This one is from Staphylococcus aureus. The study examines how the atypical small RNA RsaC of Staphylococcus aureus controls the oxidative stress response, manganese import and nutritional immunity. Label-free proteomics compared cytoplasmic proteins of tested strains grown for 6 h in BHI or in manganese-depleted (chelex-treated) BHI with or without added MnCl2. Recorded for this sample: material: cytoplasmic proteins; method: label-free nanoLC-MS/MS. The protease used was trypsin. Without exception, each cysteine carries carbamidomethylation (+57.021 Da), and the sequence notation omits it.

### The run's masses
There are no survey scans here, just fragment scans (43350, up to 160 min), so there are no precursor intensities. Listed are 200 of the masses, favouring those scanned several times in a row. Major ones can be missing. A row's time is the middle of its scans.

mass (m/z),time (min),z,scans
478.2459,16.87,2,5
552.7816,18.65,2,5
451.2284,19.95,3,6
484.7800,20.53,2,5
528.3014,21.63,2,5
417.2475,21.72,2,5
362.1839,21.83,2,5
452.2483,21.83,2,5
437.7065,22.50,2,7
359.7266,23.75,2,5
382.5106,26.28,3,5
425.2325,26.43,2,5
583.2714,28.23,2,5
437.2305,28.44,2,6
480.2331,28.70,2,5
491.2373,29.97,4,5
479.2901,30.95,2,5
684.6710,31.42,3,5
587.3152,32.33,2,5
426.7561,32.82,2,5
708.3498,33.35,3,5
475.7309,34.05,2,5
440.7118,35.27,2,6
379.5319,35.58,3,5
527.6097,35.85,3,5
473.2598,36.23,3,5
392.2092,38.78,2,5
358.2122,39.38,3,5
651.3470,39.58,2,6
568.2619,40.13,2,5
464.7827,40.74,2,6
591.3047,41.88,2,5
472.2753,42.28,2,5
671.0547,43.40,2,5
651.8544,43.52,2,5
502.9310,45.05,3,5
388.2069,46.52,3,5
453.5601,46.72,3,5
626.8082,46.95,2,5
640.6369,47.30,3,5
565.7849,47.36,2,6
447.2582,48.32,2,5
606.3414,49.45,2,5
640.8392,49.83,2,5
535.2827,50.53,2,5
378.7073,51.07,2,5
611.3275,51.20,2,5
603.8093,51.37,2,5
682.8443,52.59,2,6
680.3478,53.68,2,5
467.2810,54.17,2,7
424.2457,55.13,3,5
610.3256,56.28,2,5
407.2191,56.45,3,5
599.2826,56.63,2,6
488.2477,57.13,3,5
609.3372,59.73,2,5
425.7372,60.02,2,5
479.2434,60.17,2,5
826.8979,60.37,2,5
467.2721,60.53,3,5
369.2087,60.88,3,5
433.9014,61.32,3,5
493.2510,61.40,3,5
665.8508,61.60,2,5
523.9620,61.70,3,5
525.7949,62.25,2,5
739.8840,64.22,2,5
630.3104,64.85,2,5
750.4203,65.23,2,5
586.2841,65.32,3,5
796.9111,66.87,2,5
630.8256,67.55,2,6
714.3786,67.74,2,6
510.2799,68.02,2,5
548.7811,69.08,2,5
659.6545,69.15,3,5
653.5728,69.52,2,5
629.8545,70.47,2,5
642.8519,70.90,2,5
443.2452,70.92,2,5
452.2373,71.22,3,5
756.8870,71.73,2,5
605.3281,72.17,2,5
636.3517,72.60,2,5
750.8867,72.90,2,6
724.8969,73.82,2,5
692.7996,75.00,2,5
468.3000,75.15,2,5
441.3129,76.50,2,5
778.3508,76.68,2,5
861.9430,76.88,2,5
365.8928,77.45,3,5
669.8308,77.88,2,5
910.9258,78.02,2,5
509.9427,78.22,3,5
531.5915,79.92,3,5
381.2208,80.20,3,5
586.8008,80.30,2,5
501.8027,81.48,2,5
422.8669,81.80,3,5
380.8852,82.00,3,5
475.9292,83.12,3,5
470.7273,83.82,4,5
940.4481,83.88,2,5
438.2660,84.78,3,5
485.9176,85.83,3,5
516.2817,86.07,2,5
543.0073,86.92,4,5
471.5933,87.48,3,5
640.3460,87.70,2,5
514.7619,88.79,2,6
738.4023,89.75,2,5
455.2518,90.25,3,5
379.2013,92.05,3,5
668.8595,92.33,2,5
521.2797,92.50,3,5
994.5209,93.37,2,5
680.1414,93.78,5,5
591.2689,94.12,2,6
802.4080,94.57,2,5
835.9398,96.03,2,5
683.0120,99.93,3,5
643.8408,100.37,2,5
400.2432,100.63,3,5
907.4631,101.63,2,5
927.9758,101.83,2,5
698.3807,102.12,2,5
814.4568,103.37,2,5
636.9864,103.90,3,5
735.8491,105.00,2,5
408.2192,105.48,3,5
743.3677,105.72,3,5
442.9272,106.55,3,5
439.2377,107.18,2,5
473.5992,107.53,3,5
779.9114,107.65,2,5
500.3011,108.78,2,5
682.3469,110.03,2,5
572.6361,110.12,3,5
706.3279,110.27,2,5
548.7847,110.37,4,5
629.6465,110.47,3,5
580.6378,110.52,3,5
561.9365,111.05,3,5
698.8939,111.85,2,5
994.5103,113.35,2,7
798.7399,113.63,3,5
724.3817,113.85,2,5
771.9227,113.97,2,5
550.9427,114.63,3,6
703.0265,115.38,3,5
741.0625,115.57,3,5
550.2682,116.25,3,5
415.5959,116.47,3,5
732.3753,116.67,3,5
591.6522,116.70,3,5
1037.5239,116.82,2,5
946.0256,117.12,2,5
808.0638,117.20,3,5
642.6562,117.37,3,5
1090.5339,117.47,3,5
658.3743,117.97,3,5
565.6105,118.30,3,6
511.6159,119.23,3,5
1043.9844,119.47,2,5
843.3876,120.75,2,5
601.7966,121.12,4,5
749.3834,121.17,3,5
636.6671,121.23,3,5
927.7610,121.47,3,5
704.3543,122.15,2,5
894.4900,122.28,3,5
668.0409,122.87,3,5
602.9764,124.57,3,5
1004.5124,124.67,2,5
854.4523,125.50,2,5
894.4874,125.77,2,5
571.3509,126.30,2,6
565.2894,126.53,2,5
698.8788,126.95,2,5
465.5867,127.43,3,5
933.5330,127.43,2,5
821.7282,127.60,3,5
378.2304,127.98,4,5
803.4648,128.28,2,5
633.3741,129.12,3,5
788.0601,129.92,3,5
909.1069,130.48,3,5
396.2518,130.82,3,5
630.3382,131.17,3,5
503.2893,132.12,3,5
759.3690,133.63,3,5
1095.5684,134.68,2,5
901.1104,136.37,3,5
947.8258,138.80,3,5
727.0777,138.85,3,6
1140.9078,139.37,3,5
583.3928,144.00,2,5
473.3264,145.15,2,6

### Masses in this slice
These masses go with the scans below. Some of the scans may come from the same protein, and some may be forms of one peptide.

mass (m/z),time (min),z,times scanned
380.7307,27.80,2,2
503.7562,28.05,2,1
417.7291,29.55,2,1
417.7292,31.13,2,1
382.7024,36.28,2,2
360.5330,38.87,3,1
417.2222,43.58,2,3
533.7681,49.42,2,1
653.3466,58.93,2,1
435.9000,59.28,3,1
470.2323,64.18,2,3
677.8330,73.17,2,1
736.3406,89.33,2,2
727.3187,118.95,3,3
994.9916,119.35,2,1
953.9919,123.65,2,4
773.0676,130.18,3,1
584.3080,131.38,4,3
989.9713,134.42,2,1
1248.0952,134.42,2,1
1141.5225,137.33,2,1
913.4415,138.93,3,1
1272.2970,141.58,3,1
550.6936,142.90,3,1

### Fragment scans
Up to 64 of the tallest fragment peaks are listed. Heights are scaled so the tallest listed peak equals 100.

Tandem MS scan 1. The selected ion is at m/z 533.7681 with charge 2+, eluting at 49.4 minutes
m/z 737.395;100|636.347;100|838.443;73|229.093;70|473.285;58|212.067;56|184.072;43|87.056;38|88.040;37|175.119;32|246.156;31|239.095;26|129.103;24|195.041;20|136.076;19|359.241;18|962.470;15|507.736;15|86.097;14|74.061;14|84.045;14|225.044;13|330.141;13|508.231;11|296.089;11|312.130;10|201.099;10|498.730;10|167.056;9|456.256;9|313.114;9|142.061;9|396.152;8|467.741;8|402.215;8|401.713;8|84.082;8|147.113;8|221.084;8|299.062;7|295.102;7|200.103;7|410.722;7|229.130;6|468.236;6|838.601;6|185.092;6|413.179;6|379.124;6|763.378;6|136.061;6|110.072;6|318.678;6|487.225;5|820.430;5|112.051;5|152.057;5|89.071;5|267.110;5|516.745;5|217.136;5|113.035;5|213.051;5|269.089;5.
Suggested sequence: NNTTYNLAR 99%
Peak annotations: 175.12 [y1], 246.16 [y2], 359.24 [y3], 473.29 [y4], 636.35 [y5], 318.68 [y5++], 737.40 [y6], 838.44 [y7], 229.09 [b2], 330.14 [b3], 229.13 [y2-NH3], 456.26 [y4-NH3], 820.43 [y7-H2O], 410.72 [y7-H2O++], 467.74 [y8-H2O++], 468.24 [y8-NH3++], 212.07 [b2-NH3], 312.13 [b3-H2O], 313.11 [b3-NH3], 413.18 [b4-H2O], 87.06 [a1], 201.10 [a2], 74.06 [imm(T)], 86.10 [imm(L/I)], 136.08 [imm(Y)]

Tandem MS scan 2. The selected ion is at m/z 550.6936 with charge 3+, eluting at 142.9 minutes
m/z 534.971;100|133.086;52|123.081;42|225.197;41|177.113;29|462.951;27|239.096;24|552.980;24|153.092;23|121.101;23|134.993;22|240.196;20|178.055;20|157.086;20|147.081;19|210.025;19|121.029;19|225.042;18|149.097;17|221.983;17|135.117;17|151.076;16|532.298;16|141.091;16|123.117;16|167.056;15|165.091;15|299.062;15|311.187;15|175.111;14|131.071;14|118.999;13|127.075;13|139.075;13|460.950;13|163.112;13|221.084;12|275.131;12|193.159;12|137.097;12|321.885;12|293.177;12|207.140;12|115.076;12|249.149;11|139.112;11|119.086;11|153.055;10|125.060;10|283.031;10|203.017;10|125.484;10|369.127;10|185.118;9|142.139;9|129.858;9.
Suggested sequence: unidentified

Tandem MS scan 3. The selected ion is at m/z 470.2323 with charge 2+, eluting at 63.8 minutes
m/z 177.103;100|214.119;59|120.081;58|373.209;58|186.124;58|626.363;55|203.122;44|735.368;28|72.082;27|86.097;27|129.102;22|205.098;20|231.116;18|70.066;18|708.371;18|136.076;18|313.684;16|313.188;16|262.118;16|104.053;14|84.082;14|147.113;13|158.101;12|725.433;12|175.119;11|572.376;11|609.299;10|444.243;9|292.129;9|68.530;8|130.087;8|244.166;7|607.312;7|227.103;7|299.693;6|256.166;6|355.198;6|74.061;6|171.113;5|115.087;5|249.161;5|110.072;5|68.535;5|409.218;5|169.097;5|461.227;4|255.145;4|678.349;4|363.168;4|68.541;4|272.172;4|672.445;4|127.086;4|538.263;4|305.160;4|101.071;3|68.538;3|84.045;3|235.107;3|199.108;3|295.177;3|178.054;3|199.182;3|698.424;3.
Suggested sequence: GFGAYAPEK 99%
Peak annotations: 147.11 [y1], 373.21 [y3], 444.24 [y4], 607.31 [y5], 678.35 [y6], 735.37 [y7], 205.10 [b2], 262.12 [b3], 129.10 [y1-H2O], 130.09 [y1-NH3], 355.20 [y3-H2O], 177.10 [a2], 461.23 [parent-H2O++], 292.13 [int. GAY], 363.17 [int. GAYA], 70.07 [imm(P)], 84.05 [imm(E-H2O)], 84.08 [imm(K-NH3)], 120.08 [imm(F)], 136.08 [imm(Y)]

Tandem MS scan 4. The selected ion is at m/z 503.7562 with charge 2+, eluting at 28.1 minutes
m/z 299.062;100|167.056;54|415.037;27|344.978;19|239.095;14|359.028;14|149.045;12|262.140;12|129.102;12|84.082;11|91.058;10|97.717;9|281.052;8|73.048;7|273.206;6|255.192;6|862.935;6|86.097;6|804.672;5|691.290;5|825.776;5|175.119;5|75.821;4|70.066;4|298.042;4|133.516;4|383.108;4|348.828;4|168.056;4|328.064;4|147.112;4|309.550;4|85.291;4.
Suggested sequence: unassigned

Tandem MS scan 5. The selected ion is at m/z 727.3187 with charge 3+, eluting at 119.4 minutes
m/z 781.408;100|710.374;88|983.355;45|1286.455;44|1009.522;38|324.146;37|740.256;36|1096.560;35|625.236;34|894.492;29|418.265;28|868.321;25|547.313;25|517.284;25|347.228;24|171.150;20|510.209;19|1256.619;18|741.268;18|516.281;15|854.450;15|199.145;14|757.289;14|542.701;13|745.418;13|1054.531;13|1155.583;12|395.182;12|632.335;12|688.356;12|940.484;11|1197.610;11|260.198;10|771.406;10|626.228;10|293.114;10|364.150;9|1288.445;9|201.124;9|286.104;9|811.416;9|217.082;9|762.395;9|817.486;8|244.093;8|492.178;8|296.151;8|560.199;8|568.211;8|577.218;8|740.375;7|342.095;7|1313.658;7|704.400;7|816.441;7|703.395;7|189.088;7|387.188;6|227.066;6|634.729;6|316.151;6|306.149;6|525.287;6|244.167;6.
Suggested sequence: HWADDDQDTSDLAYEASLK 99%
Peak annotations: 260.20 [y2], 347.23 [y3], 418.27 [y4], 547.31 [y5], 710.37 [y6], 781.41 [y7], 894.49 [y8], 1009.52 [y9], 1096.56 [y10], 1197.61 [y11], 324.15 [b2], 395.18 [b3], 510.21 [b4], 625.24 [b5], 740.26 [b6], 868.32 [b7], 983.36 [b8], 492.18 [b8++], 542.70 [b9++], 1286.46 [b11], 201.12 [y4-NH3++], 189.09 [b3-H2O++], 577.22 [b10-H2O++], 634.73 [b11-H2O++], 296.15 [a2], 217.08 [int. DT], 244.09 [int. DQ], 293.11 [int. YE], 316.15 [int. SDL], 364.15 [int. AYE], 387.19 [int. SDLA]

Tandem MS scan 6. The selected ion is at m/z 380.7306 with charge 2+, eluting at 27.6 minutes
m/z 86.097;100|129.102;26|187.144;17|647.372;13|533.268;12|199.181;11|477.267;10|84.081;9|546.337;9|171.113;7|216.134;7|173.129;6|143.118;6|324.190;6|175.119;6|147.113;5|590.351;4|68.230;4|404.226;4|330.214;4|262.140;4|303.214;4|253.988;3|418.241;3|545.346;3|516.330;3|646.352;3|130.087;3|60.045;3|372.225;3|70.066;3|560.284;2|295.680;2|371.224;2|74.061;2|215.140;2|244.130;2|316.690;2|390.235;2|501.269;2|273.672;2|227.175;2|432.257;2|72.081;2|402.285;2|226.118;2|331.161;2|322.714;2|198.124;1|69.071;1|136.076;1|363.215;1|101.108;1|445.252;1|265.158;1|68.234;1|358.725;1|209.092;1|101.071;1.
Suggested sequence: LGISKDK 99%
Peak annotations: 147.11 [y1], 262.14 [y2], 390.24 [y3], 477.27 [y4], 590.35 [y5], 295.68 [y5++], 647.37 [y6], 324.19 [y6++], 171.11 [b2], 129.10 [y1-H2O], 130.09 [y1-NH3], 244.13 [y2-H2O], 372.23 [y3-H2O], 143.12 [a2], 198.12 [int. SK-H2O], 216.13 [int. SK], 331.16 [int. SKD], 60.05 [imm(S)], 84.08 [imm(K-NH3)], 86.10 [imm(L/I)], 101.11 [imm(K)]

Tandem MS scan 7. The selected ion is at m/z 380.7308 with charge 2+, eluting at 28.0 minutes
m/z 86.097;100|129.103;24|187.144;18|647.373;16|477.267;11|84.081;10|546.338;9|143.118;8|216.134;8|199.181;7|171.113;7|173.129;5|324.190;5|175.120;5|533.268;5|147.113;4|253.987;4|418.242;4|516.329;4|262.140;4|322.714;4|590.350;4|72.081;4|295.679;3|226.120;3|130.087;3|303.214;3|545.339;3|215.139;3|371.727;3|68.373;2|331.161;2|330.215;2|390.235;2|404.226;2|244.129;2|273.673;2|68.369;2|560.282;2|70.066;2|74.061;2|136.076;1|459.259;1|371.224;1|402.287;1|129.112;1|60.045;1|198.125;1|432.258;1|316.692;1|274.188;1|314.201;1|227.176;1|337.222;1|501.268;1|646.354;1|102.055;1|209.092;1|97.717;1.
Same precursor as scan 6 and at about the same time. Recurring here: scan 6's y1, y2, y3, y4, y5, y5++, y6 and y6++.
Suggested sequence: LGISKDK 99%
Peak annotations: 147.11 [y1], 262.14 [y2], 390.24 [y3], 477.27 [y4], 590.35 [y5], 295.68 [y5++], 647.37 [y6], 324.19 [y6++], 171.11 [b2], 129.10 [y1-H2O], 130.09 [y1-NH3], 244.13 [y2-H2O], 459.26 [y4-H2O], 143.12 [a2], 371.73 [parent-H2O++], 198.13 [int. SK-H2O], 216.13 [int. SK], 331.16 [int. SKD], 60.05 [imm(S)], 84.08 [imm(K-NH3)], 86.10 [imm(L/I)]

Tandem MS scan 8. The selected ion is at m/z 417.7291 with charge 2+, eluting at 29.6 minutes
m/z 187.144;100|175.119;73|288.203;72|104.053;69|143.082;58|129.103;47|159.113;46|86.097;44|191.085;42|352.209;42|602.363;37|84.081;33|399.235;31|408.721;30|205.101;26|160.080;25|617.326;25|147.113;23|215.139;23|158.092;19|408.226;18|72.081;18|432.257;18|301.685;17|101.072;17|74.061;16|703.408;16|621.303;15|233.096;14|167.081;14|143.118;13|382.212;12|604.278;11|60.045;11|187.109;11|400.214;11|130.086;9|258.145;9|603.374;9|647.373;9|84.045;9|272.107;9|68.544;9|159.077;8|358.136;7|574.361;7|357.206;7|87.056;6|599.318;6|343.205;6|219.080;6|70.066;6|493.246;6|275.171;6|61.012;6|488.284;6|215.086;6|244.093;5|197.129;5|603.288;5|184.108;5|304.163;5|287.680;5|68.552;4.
Suggested sequence: MTGIKER 99%
Peak annotations: 175.12 [y1], 304.16 [y2], 432.26 [y3], 602.36 [y5], 301.69 [y5++], 703.41 [y6], 352.21 [y6++], 233.10 [b2], 158.09 [y1-NH3], 343.21 [y6-H2O++], 215.09 [b2-H2O], 272.11 [b3-H2O], 205.10 [a2], 408.72 [parent-H2O++], 74.06 [imm(T)], 84.05 [imm(E-H2O)], 84.08 [imm(K-NH3)], 86.10 [imm(L/I)], 104.05 [imm(M)]

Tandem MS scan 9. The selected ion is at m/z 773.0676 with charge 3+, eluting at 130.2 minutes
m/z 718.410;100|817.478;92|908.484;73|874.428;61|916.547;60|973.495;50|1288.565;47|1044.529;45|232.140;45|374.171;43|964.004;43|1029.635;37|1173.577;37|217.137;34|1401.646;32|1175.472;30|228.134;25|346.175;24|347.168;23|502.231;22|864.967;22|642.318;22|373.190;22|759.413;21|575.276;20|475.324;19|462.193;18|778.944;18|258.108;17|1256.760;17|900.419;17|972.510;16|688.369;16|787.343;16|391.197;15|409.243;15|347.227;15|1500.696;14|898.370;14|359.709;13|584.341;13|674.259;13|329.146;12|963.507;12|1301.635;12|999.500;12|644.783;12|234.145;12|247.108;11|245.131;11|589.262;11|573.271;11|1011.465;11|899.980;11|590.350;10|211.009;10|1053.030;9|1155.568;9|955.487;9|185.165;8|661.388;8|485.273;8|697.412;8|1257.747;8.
Suggested sequence: [Gln->pyro-Glu]-QYVQSGDYHNILVVGADKLSK 99%
Peak annotations: 234.15 [y2], 347.23 [y3], 475.32 [y4], 590.35 [y5], 661.39 [y6], 718.41 [y7], 359.71 [y7++], 817.48 [y8], 409.24 [y8++], 916.55 [y9], 1029.64 [y10], 1256.76 [y12], 697.41 [y13++], 778.94 [y14++], 864.97 [y16++], 908.48 [y17++], 972.51 [y18++], 374.17 [b3], 502.23 [b4], 589.26 [b5], 1175.47 [b10], 1288.57 [b11], 644.78 [b11++], 1401.65 [b12], 963.51 [y18-H2O++], 964.00 [y18-NH3++], 247.11 [a2], 346.18 [a3], 228.13 [int. VQ], 391.20 [int. YVQ]

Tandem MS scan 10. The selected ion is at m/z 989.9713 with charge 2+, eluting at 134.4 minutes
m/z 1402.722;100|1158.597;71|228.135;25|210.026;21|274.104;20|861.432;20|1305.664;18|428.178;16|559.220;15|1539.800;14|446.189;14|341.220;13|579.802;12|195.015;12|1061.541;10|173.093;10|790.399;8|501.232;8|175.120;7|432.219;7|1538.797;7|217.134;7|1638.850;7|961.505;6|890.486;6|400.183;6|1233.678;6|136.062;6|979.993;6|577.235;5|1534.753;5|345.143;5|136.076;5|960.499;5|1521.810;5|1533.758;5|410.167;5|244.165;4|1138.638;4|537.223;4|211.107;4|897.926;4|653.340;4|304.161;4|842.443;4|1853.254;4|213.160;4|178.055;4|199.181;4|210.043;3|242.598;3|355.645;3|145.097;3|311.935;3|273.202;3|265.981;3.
Suggested sequence: TATGDMPFPTVANMLQER 99%
Peak annotations: 175.12 [y1], 304.16 [y2], 432.22 [y3], 790.40 [y6], 861.43 [y7], 960.50 [y8], 1061.54 [y9], 1158.60 [y10], 579.80 [y10++], 1305.66 [y11], 653.34 [y11++], 1402.72 [y12], 1533.76 [y13], 173.09 [b2], 446.19 [b5], 577.24 [b6], 428.18 [b5-H2O], 559.22 [b6-H2O], 145.10 [a2], 274.10 [int. TGD], 345.14 [int. ATGD], 1534.75 [y13 iso1]

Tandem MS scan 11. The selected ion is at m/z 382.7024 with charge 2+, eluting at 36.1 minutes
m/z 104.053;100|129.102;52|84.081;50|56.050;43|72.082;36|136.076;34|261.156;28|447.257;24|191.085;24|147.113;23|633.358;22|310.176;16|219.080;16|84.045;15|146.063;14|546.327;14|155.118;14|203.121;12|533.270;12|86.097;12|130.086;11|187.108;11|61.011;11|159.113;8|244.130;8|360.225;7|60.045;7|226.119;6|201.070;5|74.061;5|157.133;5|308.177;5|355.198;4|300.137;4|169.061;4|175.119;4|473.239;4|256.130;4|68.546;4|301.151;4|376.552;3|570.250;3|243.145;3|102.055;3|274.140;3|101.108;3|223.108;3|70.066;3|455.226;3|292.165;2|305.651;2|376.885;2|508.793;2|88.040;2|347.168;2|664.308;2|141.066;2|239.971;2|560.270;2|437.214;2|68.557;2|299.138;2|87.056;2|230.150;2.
Suggested sequence: MSVSVNK 99%
Peak annotations: 147.11 [y1], 261.16 [y2], 360.23 [y3], 447.26 [y4], 546.33 [y5], 633.36 [y6], 219.08 [b2], 129.10 [y1-H2O], 130.09 [y1-NH3], 243.15 [y2-H2O], 244.13 [y2-NH3], 308.18 [y6-H2O++], 201.07 [b2-H2O], 300.14 [b3-H2O], 191.09 [a2], 159.11 [int. SV-CO], 187.11 [int. SV], 256.13 [int. SVS-H2O], 274.14 [int. SVS], 301.15 [int. SVN], 60.05 [imm(S)], 72.08 [imm(V)], 84.08 [imm(K-NH3)], 87.06 [imm(N)], 101.11 [imm(K)], 104.05 [imm(M)]

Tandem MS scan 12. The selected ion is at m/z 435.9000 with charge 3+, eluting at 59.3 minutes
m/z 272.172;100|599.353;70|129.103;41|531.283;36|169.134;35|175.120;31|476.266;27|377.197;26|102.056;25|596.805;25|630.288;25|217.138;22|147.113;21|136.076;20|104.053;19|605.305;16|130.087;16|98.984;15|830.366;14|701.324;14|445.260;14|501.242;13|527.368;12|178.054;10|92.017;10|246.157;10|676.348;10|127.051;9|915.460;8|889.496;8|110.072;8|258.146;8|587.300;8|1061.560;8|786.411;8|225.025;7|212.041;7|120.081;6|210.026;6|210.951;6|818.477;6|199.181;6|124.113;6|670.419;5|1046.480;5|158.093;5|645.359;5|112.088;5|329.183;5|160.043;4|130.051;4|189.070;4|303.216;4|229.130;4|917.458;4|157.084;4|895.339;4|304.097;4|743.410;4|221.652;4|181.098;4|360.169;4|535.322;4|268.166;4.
Suggested sequence: IMGDASTRVVEK 90%
Peak annotations: 147.11 [y1], 818.48 [y7], 445.26 [y8++], 1061.56 [y10], 531.28 [y10++], 596.81 [y11++], 129.10 [y1-H2O], 130.09 [y1-NH3], 258.15 [y2-H2O], 217.14 [a2], 304.10 [int. MGD], 102.06 [imm(E)], 104.05 [imm(M)], 112.09 [imm(R-NH3)]
Further peaks fit a co-eluting peptide: TRNEEAEVMAR, 3+, precursor 435.88. Ions: 175.12 [y1], 246.16 [y2], 377.20 [y3], 476.27 [y4], 501.24 [b4], 605.31 [y5], 630.29 [b5], 676.35 [y6], 701.32 [b6], 830.37 [b7]

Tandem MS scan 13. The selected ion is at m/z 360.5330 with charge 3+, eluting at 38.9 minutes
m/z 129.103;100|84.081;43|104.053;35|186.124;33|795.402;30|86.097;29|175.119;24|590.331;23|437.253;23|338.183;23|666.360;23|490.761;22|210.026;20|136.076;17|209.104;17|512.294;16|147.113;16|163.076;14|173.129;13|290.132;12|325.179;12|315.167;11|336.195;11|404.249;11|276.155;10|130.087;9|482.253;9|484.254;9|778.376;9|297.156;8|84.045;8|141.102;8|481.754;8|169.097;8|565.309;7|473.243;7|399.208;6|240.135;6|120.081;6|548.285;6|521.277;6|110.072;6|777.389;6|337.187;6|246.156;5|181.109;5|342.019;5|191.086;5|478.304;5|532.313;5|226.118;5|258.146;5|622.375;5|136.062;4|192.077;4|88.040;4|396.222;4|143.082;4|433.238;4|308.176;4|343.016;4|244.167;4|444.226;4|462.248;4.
Suggested sequence: VGKETQVYR 99%
Peak annotations: 175.12 [y1], 338.18 [y2], 437.25 [y3], 565.31 [y4], 666.36 [y5], 795.40 [y6], 462.25 [y7++], 490.76 [y8++], 258.15 [b5++], 548.29 [y4-NH3], 777.39 [y6-H2O], 778.38 [y6-NH3], 481.75 [y8-H2O++], 482.25 [y8-NH3++], 396.22 [b4-H2O], 129.10 [a2], 297.16 [int. GKE-H2O], 315.17 [int. GKE], 84.05 [imm(E-H2O)], 84.08 [imm(K-NH3)], 136.08 [imm(Y)]

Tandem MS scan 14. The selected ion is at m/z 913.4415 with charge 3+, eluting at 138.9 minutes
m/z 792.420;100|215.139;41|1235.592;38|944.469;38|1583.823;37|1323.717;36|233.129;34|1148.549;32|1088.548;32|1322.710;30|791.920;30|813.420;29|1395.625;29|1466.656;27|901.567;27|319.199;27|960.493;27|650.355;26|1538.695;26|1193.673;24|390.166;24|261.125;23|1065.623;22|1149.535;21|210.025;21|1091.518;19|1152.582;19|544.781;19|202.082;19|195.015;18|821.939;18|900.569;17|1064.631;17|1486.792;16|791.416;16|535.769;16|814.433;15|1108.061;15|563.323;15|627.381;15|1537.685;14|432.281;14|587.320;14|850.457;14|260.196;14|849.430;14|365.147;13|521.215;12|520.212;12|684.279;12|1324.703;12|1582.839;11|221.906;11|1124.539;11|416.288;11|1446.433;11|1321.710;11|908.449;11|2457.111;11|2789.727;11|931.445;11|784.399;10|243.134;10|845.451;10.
Suggested sequence: LGTGKVASMDQLAACSGFMYSMITAK 98%
Peak annotations: 319.20 [y3], 432.28 [y4], 563.32 [y5], 650.36 [y6], 813.42 [y7], 944.47 [y8], 1091.52 [y9], 1148.55 [y10], 1235.59 [y11], 1395.63 [y12], 1466.66 [y13], 1537.69 [y14], 627.38 [b7], 845.45 [b9], 960.49 [b10], 1088.55 [b11], 544.78 [b11++], 535.77 [b11-H2O++], 1538.70 [y14 iso1]

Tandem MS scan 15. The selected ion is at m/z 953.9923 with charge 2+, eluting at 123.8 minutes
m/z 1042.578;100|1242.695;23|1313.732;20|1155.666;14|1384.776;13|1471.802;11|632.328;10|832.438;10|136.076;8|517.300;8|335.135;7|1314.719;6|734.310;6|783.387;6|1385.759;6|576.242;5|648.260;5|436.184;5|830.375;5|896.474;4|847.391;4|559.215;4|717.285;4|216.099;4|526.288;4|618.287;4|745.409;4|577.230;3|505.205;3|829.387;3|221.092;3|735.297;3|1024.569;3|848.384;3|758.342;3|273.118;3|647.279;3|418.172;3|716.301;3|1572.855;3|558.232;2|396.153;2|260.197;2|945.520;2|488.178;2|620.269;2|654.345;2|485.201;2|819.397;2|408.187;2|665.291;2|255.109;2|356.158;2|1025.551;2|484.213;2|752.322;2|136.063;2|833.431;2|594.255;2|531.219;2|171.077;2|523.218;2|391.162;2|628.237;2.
Suggested sequence: YGNTSAASIPLSIDQELK 99%
Peak annotations: 260.20 [y2], 517.30 [y4], 632.33 [y5], 745.41 [y6], 832.44 [y7], 945.52 [y8], 1042.58 [y9], 1155.67 [y10], 1242.70 [y11], 1313.73 [y12], 1384.78 [y13], 1471.80 [y14], 1572.86 [y15], 221.09 [b2], 335.14 [b3], 436.18 [b4], 523.22 [b5], 594.26 [b6], 665.29 [b7], 752.32 [b8], 1024.57 [y9-H2O], 1025.55 [y9-NH3], 418.17 [b4-H2O], 505.21 [b5-H2O], 576.24 [b6-H2O], 577.23 [b6-NH3], 647.28 [b7-H2O], 648.26 [b7-NH3], 734.31 [b8-H2O], 735.30 [b8-NH3], 847.39 [b9-H2O], 848.38 [b9-NH3], 408.19 [a4], 216.10 [int. NT], 255.11 [int. GNT-H2O], 273.12 [int. GNT], 526.29 [int. PLSID], 654.35 [int. PLSIDQ], 136.08 [imm(Y)]

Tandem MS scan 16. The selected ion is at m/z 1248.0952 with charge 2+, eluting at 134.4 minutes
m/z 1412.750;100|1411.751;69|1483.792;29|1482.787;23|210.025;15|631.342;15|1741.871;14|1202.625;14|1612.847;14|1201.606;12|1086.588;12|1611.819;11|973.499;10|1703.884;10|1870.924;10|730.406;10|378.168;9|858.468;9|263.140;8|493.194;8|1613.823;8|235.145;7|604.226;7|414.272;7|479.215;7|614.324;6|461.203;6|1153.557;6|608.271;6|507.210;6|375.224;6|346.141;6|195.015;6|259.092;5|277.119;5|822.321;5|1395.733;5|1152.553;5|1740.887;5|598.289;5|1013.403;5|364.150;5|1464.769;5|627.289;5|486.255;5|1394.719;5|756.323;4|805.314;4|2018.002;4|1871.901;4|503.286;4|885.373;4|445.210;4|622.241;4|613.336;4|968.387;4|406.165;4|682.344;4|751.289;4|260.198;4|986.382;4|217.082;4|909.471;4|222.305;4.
Suggested sequence: YVDTFEEEAPIDLDQVQQDLK 99%
Peak annotations: 260.20 [y2], 375.22 [y3], 503.29 [y4], 631.34 [y5], 730.41 [y6], 858.47 [y7], 973.50 [y8], 1086.59 [y9], 1201.61 [y10], 1411.75 [y12], 1482.79 [y13], 1611.82 [y14], 1740.89 [y15], 263.14 [b2], 378.17 [b3], 479.22 [b4], 1013.40 [b8], 486.26 [y4-NH3], 613.34 [y5-H2O], 614.32 [y5-NH3], 1394.72 [y12-NH3], 1464.77 [y13-H2O], 461.20 [b4-H2O], 608.27 [b5-H2O], 235.15 [a2], 217.08 [int. DT], 259.09 [int. EE], 277.12 [int. FE], 346.14 [int. DTF-H2O], 364.15 [int. DTF], 406.17 [int. FEE], 493.19 [int. DTFE], 507.21 [int. TFEE], 682.34 [int. PIDLDQ], 1395.73 [y12-NH3 iso1], 1412.75 [y12 iso1], 1483.79 [y13 iso1]

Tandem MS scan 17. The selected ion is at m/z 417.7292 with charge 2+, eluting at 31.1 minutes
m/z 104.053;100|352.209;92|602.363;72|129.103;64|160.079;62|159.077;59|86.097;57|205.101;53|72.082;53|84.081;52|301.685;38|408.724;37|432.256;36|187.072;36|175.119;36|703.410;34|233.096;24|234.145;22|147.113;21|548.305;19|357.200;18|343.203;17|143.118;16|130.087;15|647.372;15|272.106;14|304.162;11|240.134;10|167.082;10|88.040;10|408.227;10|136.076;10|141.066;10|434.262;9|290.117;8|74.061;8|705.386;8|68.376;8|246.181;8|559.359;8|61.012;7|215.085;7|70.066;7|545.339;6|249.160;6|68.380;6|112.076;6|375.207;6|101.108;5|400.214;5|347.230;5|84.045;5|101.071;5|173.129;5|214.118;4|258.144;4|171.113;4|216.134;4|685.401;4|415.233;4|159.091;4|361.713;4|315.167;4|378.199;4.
The same precursor as scan 8, but 2 min later. Recurring here: that scan's b2, y1, y2, y3, y5, y5++, y6 and y6++.
Suggested sequence: MTGIKER 99%
Peak annotations: 175.12 [y1], 304.16 [y2], 432.26 [y3], 545.34 [y4], 602.36 [y5], 301.69 [y5++], 703.41 [y6], 352.21 [y6++], 233.10 [b2], 290.12 [b3], 415.23 [y3-NH3], 685.40 [y6-H2O], 343.20 [y6-H2O++], 215.09 [b2-H2O], 272.11 [b3-H2O], 205.10 [a2], 408.72 [parent-H2O++], 141.07 [int. TG-H2O], 143.12 [int. GI-CO], 159.08 [int. TG], 171.11 [int. GI], 240.13 [int. KE-H2O], 258.14 [int. KE], 74.06 [imm(T)], 84.05 [imm(E-H2O)], 84.08 [imm(K-NH3)], 86.10 [imm(L/I)], 101.11 [imm(K)], 104.05 [imm(M)]
Further peaks fit a co-eluting peptide: DAVNSISK, 2+, precursor 417.22. Ions: 147.11 [y1], 187.07 [b2], 234.15 [y2], 347.23 [y3], 434.26 [y4], 548.31 [y5], 647.37 [y6]

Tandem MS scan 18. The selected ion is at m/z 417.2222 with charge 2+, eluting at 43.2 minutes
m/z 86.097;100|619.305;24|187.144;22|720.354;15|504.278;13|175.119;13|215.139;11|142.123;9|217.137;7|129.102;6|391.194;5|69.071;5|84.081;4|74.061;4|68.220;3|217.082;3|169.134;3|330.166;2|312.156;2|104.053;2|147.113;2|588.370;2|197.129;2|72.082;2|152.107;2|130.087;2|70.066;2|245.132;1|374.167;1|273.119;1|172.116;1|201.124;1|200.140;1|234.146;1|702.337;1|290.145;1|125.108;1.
Suggested sequence: ITDLTDR 99%
Peak annotations: 175.12 [y1], 290.15 [y2], 391.19 [y3], 504.28 [y4], 619.31 [y5], 720.35 [y6], 215.14 [b2], 330.17 [b3], 273.12 [y2-NH3], 374.17 [y3-NH3], 702.34 [y6-H2O], 197.13 [b2-H2O], 312.16 [b3-H2O], 187.14 [a2], 217.08 [int. TD], 74.06 [imm(T)], 86.10 [imm(L/I)]

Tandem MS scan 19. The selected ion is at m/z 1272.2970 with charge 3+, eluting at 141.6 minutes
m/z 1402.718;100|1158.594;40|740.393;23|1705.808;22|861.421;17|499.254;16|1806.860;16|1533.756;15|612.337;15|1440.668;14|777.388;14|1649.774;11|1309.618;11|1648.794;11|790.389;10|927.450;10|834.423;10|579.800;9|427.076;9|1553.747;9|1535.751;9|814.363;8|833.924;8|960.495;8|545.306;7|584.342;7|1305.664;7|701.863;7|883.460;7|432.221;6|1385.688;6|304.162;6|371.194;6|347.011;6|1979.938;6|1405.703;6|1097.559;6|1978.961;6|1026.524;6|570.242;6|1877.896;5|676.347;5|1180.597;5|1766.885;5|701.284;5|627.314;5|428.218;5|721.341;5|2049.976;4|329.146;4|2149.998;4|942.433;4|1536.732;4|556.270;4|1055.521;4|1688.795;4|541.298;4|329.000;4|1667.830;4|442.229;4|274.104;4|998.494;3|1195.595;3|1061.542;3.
Compared with scan 10, this peptide measures about 1835.94 Da heavier. Shared peaks include scan 10's y7, y8, y9, y10, y10++, y11, y12 and y13.
Suggested sequence: AIADAGIQPEDIDMIIVATATGDMPFPTVANMLQER 99%
Peak annotations: 304.16 [y2], 432.22 [y3], 545.31 [y4], 676.35 [y5], 790.39 [y6], 861.42 [y7], 960.50 [y8], 1061.54 [y9], 1158.59 [y10], 579.80 [y10++], 1305.66 [y11], 1402.72 [y12], 701.86 [y12++], 1533.76 [y13], 1648.79 [y14], 1705.81 [y15], 1806.86 [y16], 1877.90 [y17], 2049.98 [y19], 371.19 [b4], 442.23 [b5], 499.25 [b6], 612.34 [b7], 740.39 [b8], 1440.67 [b14], 1553.75 [b15], 1385.69 [y12-NH3], 1688.80 [y15-NH3], 1535.75 [b15-H2O], 1536.73 [b15-NH3], 584.34 [a7], 274.10 [int. TGD], 570.24 [int. PEDID], 701.28 [int. PEDIDM]

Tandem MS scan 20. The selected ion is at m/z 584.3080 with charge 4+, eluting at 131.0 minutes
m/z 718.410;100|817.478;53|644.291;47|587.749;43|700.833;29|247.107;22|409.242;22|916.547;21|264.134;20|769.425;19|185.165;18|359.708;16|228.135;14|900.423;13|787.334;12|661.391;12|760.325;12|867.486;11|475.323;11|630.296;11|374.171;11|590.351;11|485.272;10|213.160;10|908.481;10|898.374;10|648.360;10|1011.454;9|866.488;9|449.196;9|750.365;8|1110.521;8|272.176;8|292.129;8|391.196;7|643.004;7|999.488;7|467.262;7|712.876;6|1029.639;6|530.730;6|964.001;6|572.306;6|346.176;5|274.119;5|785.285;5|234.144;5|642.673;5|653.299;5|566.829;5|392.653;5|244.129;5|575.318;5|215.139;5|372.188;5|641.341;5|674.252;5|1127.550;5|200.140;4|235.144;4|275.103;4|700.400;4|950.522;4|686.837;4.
Against scan 9, the neutral mass is about 17.02 Da heavier. Recurring here: scan 9's y6, y7, y7++, y8, y8++, y9, y10 and y17++. Shifted by that mass, divided by the ion's charge: scan 9's b3 to 391.20, b11++ to 653.30.
Suggested sequence: QYVQSGDYHNILVVGADKLSK 99%
Peak annotations: 234.14 [y2], 475.32 [y4], 590.35 [y5], 661.39 [y6], 718.41 [y7], 359.71 [y7++], 817.48 [y8], 409.24 [y8++], 916.55 [y9], 1029.64 [y10], 908.48 [y17++], 292.13 [b2], 391.20 [b3], 653.30 [b11++], 700.40 [y7-H2O], 964.00 [y18-NH3++], 274.12 [b2-H2O], 275.10 [b2-NH3], 374.17 [b3-NH3], 760.33 [b7-H2O], 530.73 [b9-H2O++], 587.75 [b10-H2O++], 644.29 [b11-H2O++], 700.83 [b12-H2O++], 750.37 [b13-H2O++], 264.13 [a2], 185.17 [int. LV-CO], 200.14 [int. VQ-CO], 213.16 [int. LV], 228.14 [int. VQ], 244.13 [int. DK], 372.19 [int. VQSG]

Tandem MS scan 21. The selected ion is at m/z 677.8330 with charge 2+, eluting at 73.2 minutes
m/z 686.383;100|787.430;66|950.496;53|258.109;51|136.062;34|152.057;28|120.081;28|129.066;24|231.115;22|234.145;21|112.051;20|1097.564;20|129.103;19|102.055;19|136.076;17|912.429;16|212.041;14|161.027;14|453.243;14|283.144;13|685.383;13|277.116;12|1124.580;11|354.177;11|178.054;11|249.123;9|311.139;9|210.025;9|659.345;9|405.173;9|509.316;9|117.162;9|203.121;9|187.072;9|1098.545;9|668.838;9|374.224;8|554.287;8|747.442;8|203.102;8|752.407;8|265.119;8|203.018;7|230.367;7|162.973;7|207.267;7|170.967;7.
Suggested sequence: AGEFYTPQQVSK 99%
Peak annotations: 234.15 [y2], 686.38 [y6], 787.43 [y7], 950.50 [y8], 1097.56 [y9], 129.07 [b2], 258.11 [b3], 405.17 [b4], 129.10 [y1-H2O], 668.84 [parent-H2O++], 187.07 [int. GE], 249.12 [int. EF-CO], 265.12 [int. YT], 277.12 [int. EF], 283.14 [int. FY-CO], 311.14 [int. FY], 354.18 [int. PQQ], 453.24 [int. PQQV], 102.06 [imm(E)], 120.08 [imm(F)], 136.08 [imm(Y)]

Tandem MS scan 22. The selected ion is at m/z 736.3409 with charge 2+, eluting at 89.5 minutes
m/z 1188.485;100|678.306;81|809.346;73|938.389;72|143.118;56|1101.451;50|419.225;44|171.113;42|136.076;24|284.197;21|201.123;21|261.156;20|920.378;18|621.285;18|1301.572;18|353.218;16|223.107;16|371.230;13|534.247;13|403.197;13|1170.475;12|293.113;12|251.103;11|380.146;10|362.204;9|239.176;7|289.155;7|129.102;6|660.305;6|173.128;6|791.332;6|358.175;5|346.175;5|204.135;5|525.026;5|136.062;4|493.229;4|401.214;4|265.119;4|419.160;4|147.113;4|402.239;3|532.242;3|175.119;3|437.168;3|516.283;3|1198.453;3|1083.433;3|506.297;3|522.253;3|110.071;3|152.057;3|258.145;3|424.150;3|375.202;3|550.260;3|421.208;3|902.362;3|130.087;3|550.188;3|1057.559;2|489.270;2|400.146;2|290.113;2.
Suggested sequence: GIISYEMGSDGTGGK 99%
Peak annotations: 147.11 [y1], 204.14 [y2], 261.16 [y3], 362.20 [y4], 419.23 [y5], 534.25 [y6], 621.29 [y7], 678.31 [y8], 809.35 [y9], 938.39 [y10], 1101.45 [y11], 1188.49 [y12], 1301.57 [y13], 171.11 [b2], 284.20 [b3], 371.23 [b4], 129.10 [y1-H2O], 130.09 [y1-NH3], 401.21 [y5-H2O], 791.33 [y9-H2O], 920.38 [y10-H2O], 1083.43 [y11-H2O], 1170.48 [y12-H2O], 353.22 [b4-H2O], 516.28 [b5-H2O], 143.12 [a2], 173.13 [int. IS-CO], 201.12 [int. IS], 223.11 [int. SY-CO], 251.10 [int. SY], 265.12 [int. YE-CO], 293.11 [int. YE], 380.15 [int. SYE], 493.23 [int. ISYE], 136.08 [imm(Y)]

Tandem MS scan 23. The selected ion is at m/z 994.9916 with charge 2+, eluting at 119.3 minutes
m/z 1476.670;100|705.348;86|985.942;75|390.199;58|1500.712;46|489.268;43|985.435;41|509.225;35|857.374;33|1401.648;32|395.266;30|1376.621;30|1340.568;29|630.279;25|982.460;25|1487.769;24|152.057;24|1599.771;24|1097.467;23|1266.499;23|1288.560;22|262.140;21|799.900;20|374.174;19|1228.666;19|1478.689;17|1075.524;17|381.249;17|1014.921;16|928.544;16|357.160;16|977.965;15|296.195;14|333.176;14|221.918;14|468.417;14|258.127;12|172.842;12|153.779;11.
Relative to scan 9, this peptide measures about 328.21 Da lighter. The peaks in common include scan 9's b3, b11 and b12. Shifted by that mass: that scan's y5 to 262.14 (y2 here), y6 to 333.18 (y3 here), y7 to 390.20 (y4 here), y8 to 489.27 (y5 here), y12 to 928.54 (y9 here).
Suggested sequence: [Gln->pyro-Glu]-QYVQSGDYHNILVVGADK 99%
Peak annotations: 262.14 [y2], 333.18 [y3], 390.20 [y4], 489.27 [y5], 928.54 [y9], 1228.67 [y11], 1487.77 [y14], 374.17 [b3], 1288.56 [b11], 1401.65 [b12], 1500.71 [b13], 1599.77 [b14], 799.90 [y15-NH3++]

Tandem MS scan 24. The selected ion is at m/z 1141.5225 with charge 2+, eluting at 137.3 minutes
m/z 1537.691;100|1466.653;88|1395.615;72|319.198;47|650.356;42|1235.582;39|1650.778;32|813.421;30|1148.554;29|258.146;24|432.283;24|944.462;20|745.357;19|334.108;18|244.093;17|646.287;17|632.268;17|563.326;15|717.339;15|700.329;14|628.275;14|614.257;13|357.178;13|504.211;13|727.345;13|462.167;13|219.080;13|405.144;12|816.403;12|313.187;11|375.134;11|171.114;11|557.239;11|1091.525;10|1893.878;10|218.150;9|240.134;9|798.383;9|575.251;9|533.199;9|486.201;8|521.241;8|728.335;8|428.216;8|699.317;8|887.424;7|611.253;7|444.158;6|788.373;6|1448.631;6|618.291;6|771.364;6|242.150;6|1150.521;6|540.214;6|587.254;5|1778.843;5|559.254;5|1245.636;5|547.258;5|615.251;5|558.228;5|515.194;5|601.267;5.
Compared with scan 14, this peptide measures about 456.27 Da lighter. Recurring here: scan 14's y7, y8, y9, y10, y11, y12, y13 and y14. Moved by the same mass: that scan's b7 to 171.11 (b2 here), b10 to 504.21 (b5 here), b11 to 632.27 (b6 here).
Suggested sequence: VASMDQLAACSGFMYSMITAK 99%
Peak annotations: 218.15 [y2], 319.20 [y3], 432.28 [y4], 563.33 [y5], 650.36 [y6], 813.42 [y7], 944.46 [y8], 1091.53 [y9], 1148.55 [y10], 1235.58 [y11], 618.29 [y11++], 1395.62 [y12], 1466.65 [y13], 1537.69 [y14], 1650.78 [y15], 1778.84 [y16], 1893.88 [y17], 171.11 [b2], 258.15 [b3], 504.21 [b5], 632.27 [b6], 745.36 [b7], 816.40 [b8], 887.42 [b9], 1448.63 [y13-H2O], 240.13 [b3-H2O], 486.20 [b5-H2O], 614.26 [b6-H2O], 615.25 [b6-NH3], 727.35 [b7-H2O], 728.34 [b7-NH3], 798.38 [b8-H2O], 219.08 [int. SM], 242.15 [int. QL], 244.09 [int. DQ], 313.19 [int. QLA], 334.11 [int. SMD], 357.18 [int. DQL], 375.13 [int. MDQ], 405.14 [int. ASMD], 428.22 [int. DQLA], 462.17 [int. SMDQ]

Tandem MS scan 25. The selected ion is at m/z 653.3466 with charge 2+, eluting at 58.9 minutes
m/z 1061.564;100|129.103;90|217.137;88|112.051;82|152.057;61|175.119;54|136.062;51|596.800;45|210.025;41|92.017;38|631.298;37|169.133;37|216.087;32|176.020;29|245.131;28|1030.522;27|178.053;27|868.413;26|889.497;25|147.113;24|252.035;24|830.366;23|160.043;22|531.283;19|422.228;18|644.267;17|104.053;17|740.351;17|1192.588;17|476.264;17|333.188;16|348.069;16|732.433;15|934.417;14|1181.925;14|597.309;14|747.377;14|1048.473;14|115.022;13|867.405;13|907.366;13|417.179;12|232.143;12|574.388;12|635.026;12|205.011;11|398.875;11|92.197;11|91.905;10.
Same neutral mass as scan 12, at another charge and at about the same time. Shared peaks include scan 12's y1, y10, y10++ and y11++.
Suggested sequence: IMGDASTRVVEK 90%
Peak annotations: 147.11 [y1], 889.50 [y8], 1061.56 [y10], 531.28 [y10++], 1192.59 [y11], 596.80 [y11++], 245.13 [b2], 417.18 [b4], 1030.52 [b10], 129.10 [y1-H2O], 217.14 [a2], 104.05 [imm(M)]

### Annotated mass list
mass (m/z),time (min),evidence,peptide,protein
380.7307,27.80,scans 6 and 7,LGISKDK,fabH
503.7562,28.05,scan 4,unlabelled,-
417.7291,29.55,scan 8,MTGIKER,fabH
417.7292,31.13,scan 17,MTGIKER,fabH
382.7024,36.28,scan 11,MSVSVNK,fabH
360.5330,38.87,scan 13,VGKETQVYR,site-specific DNA-methyltransferase (adenine-specific) (A0A2W2NUY4)
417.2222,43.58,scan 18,ITDLTDR,fabH
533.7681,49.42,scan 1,NNTTYNLAR,site-specific DNA-methyltransferase (adenine-specific) (A0A2W2NUY4)
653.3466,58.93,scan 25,IMGDASTRVVEK,fabH
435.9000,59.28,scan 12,IMGDASTRVVEK,fabH
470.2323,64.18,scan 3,GFGAYAPEK,fabH
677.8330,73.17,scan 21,AGEFYTPQQVSK,site-specific DNA-methyltransferase (adenine-specific) (A0A2W2NUY4)
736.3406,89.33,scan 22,GIISYEMGSDGTGGK,fabH
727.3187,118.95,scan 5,HWADDDQDTSDLAYEASLK,a variant or close relative of fabH
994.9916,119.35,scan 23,[Gln->pyro-Glu]-QYVQSGDYHNILVVGADK,fabH
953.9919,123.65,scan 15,YGNTSAASIPLSIDQELK,fabH
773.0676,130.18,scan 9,[Gln->pyro-Glu]-QYVQSGDYHNILVVGADKLSK,fabH
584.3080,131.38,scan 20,QYVQSGDYHNILVVGADKLSK,fabH
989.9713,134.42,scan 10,TATGDMPFPTVANMLQER,fabH
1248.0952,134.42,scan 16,YVDTFEEEAPIDLDQVQQDLK,site-specific DNA-methyltransferase (adenine-specific) (A0A2W2NUY4)
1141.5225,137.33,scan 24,VASMDQLAACSGFMYSMITAK,fabH
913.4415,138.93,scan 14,LGTGKVASMDQLAACSGFMYSMITAK,fabH
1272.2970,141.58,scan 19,AIADAGIQPEDIDMIIVATATGDMPFPTVANMLQER,fabH
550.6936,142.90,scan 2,unlabelled,-

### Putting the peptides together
- Scans 1, 13, 16 and 21: 4 peptides of site-specific DNA-methyltransferase (adenine-specific) (DQU50_05650, A0A2W2NUY4). These scans cover residues 261-272, 302-310, 317-325 and 533-553 of its 579 residues.
- Scans 3, 5, 6, 7, 8, 9, 10, 11, 12, 14, 15, 17, 18, 19, 20, 22, 23, 24 and 25: 15 peptides of Beta-ketoacyl-[acyl-carrier-protein] synthase III (fabH, P68795) or of its close relatives.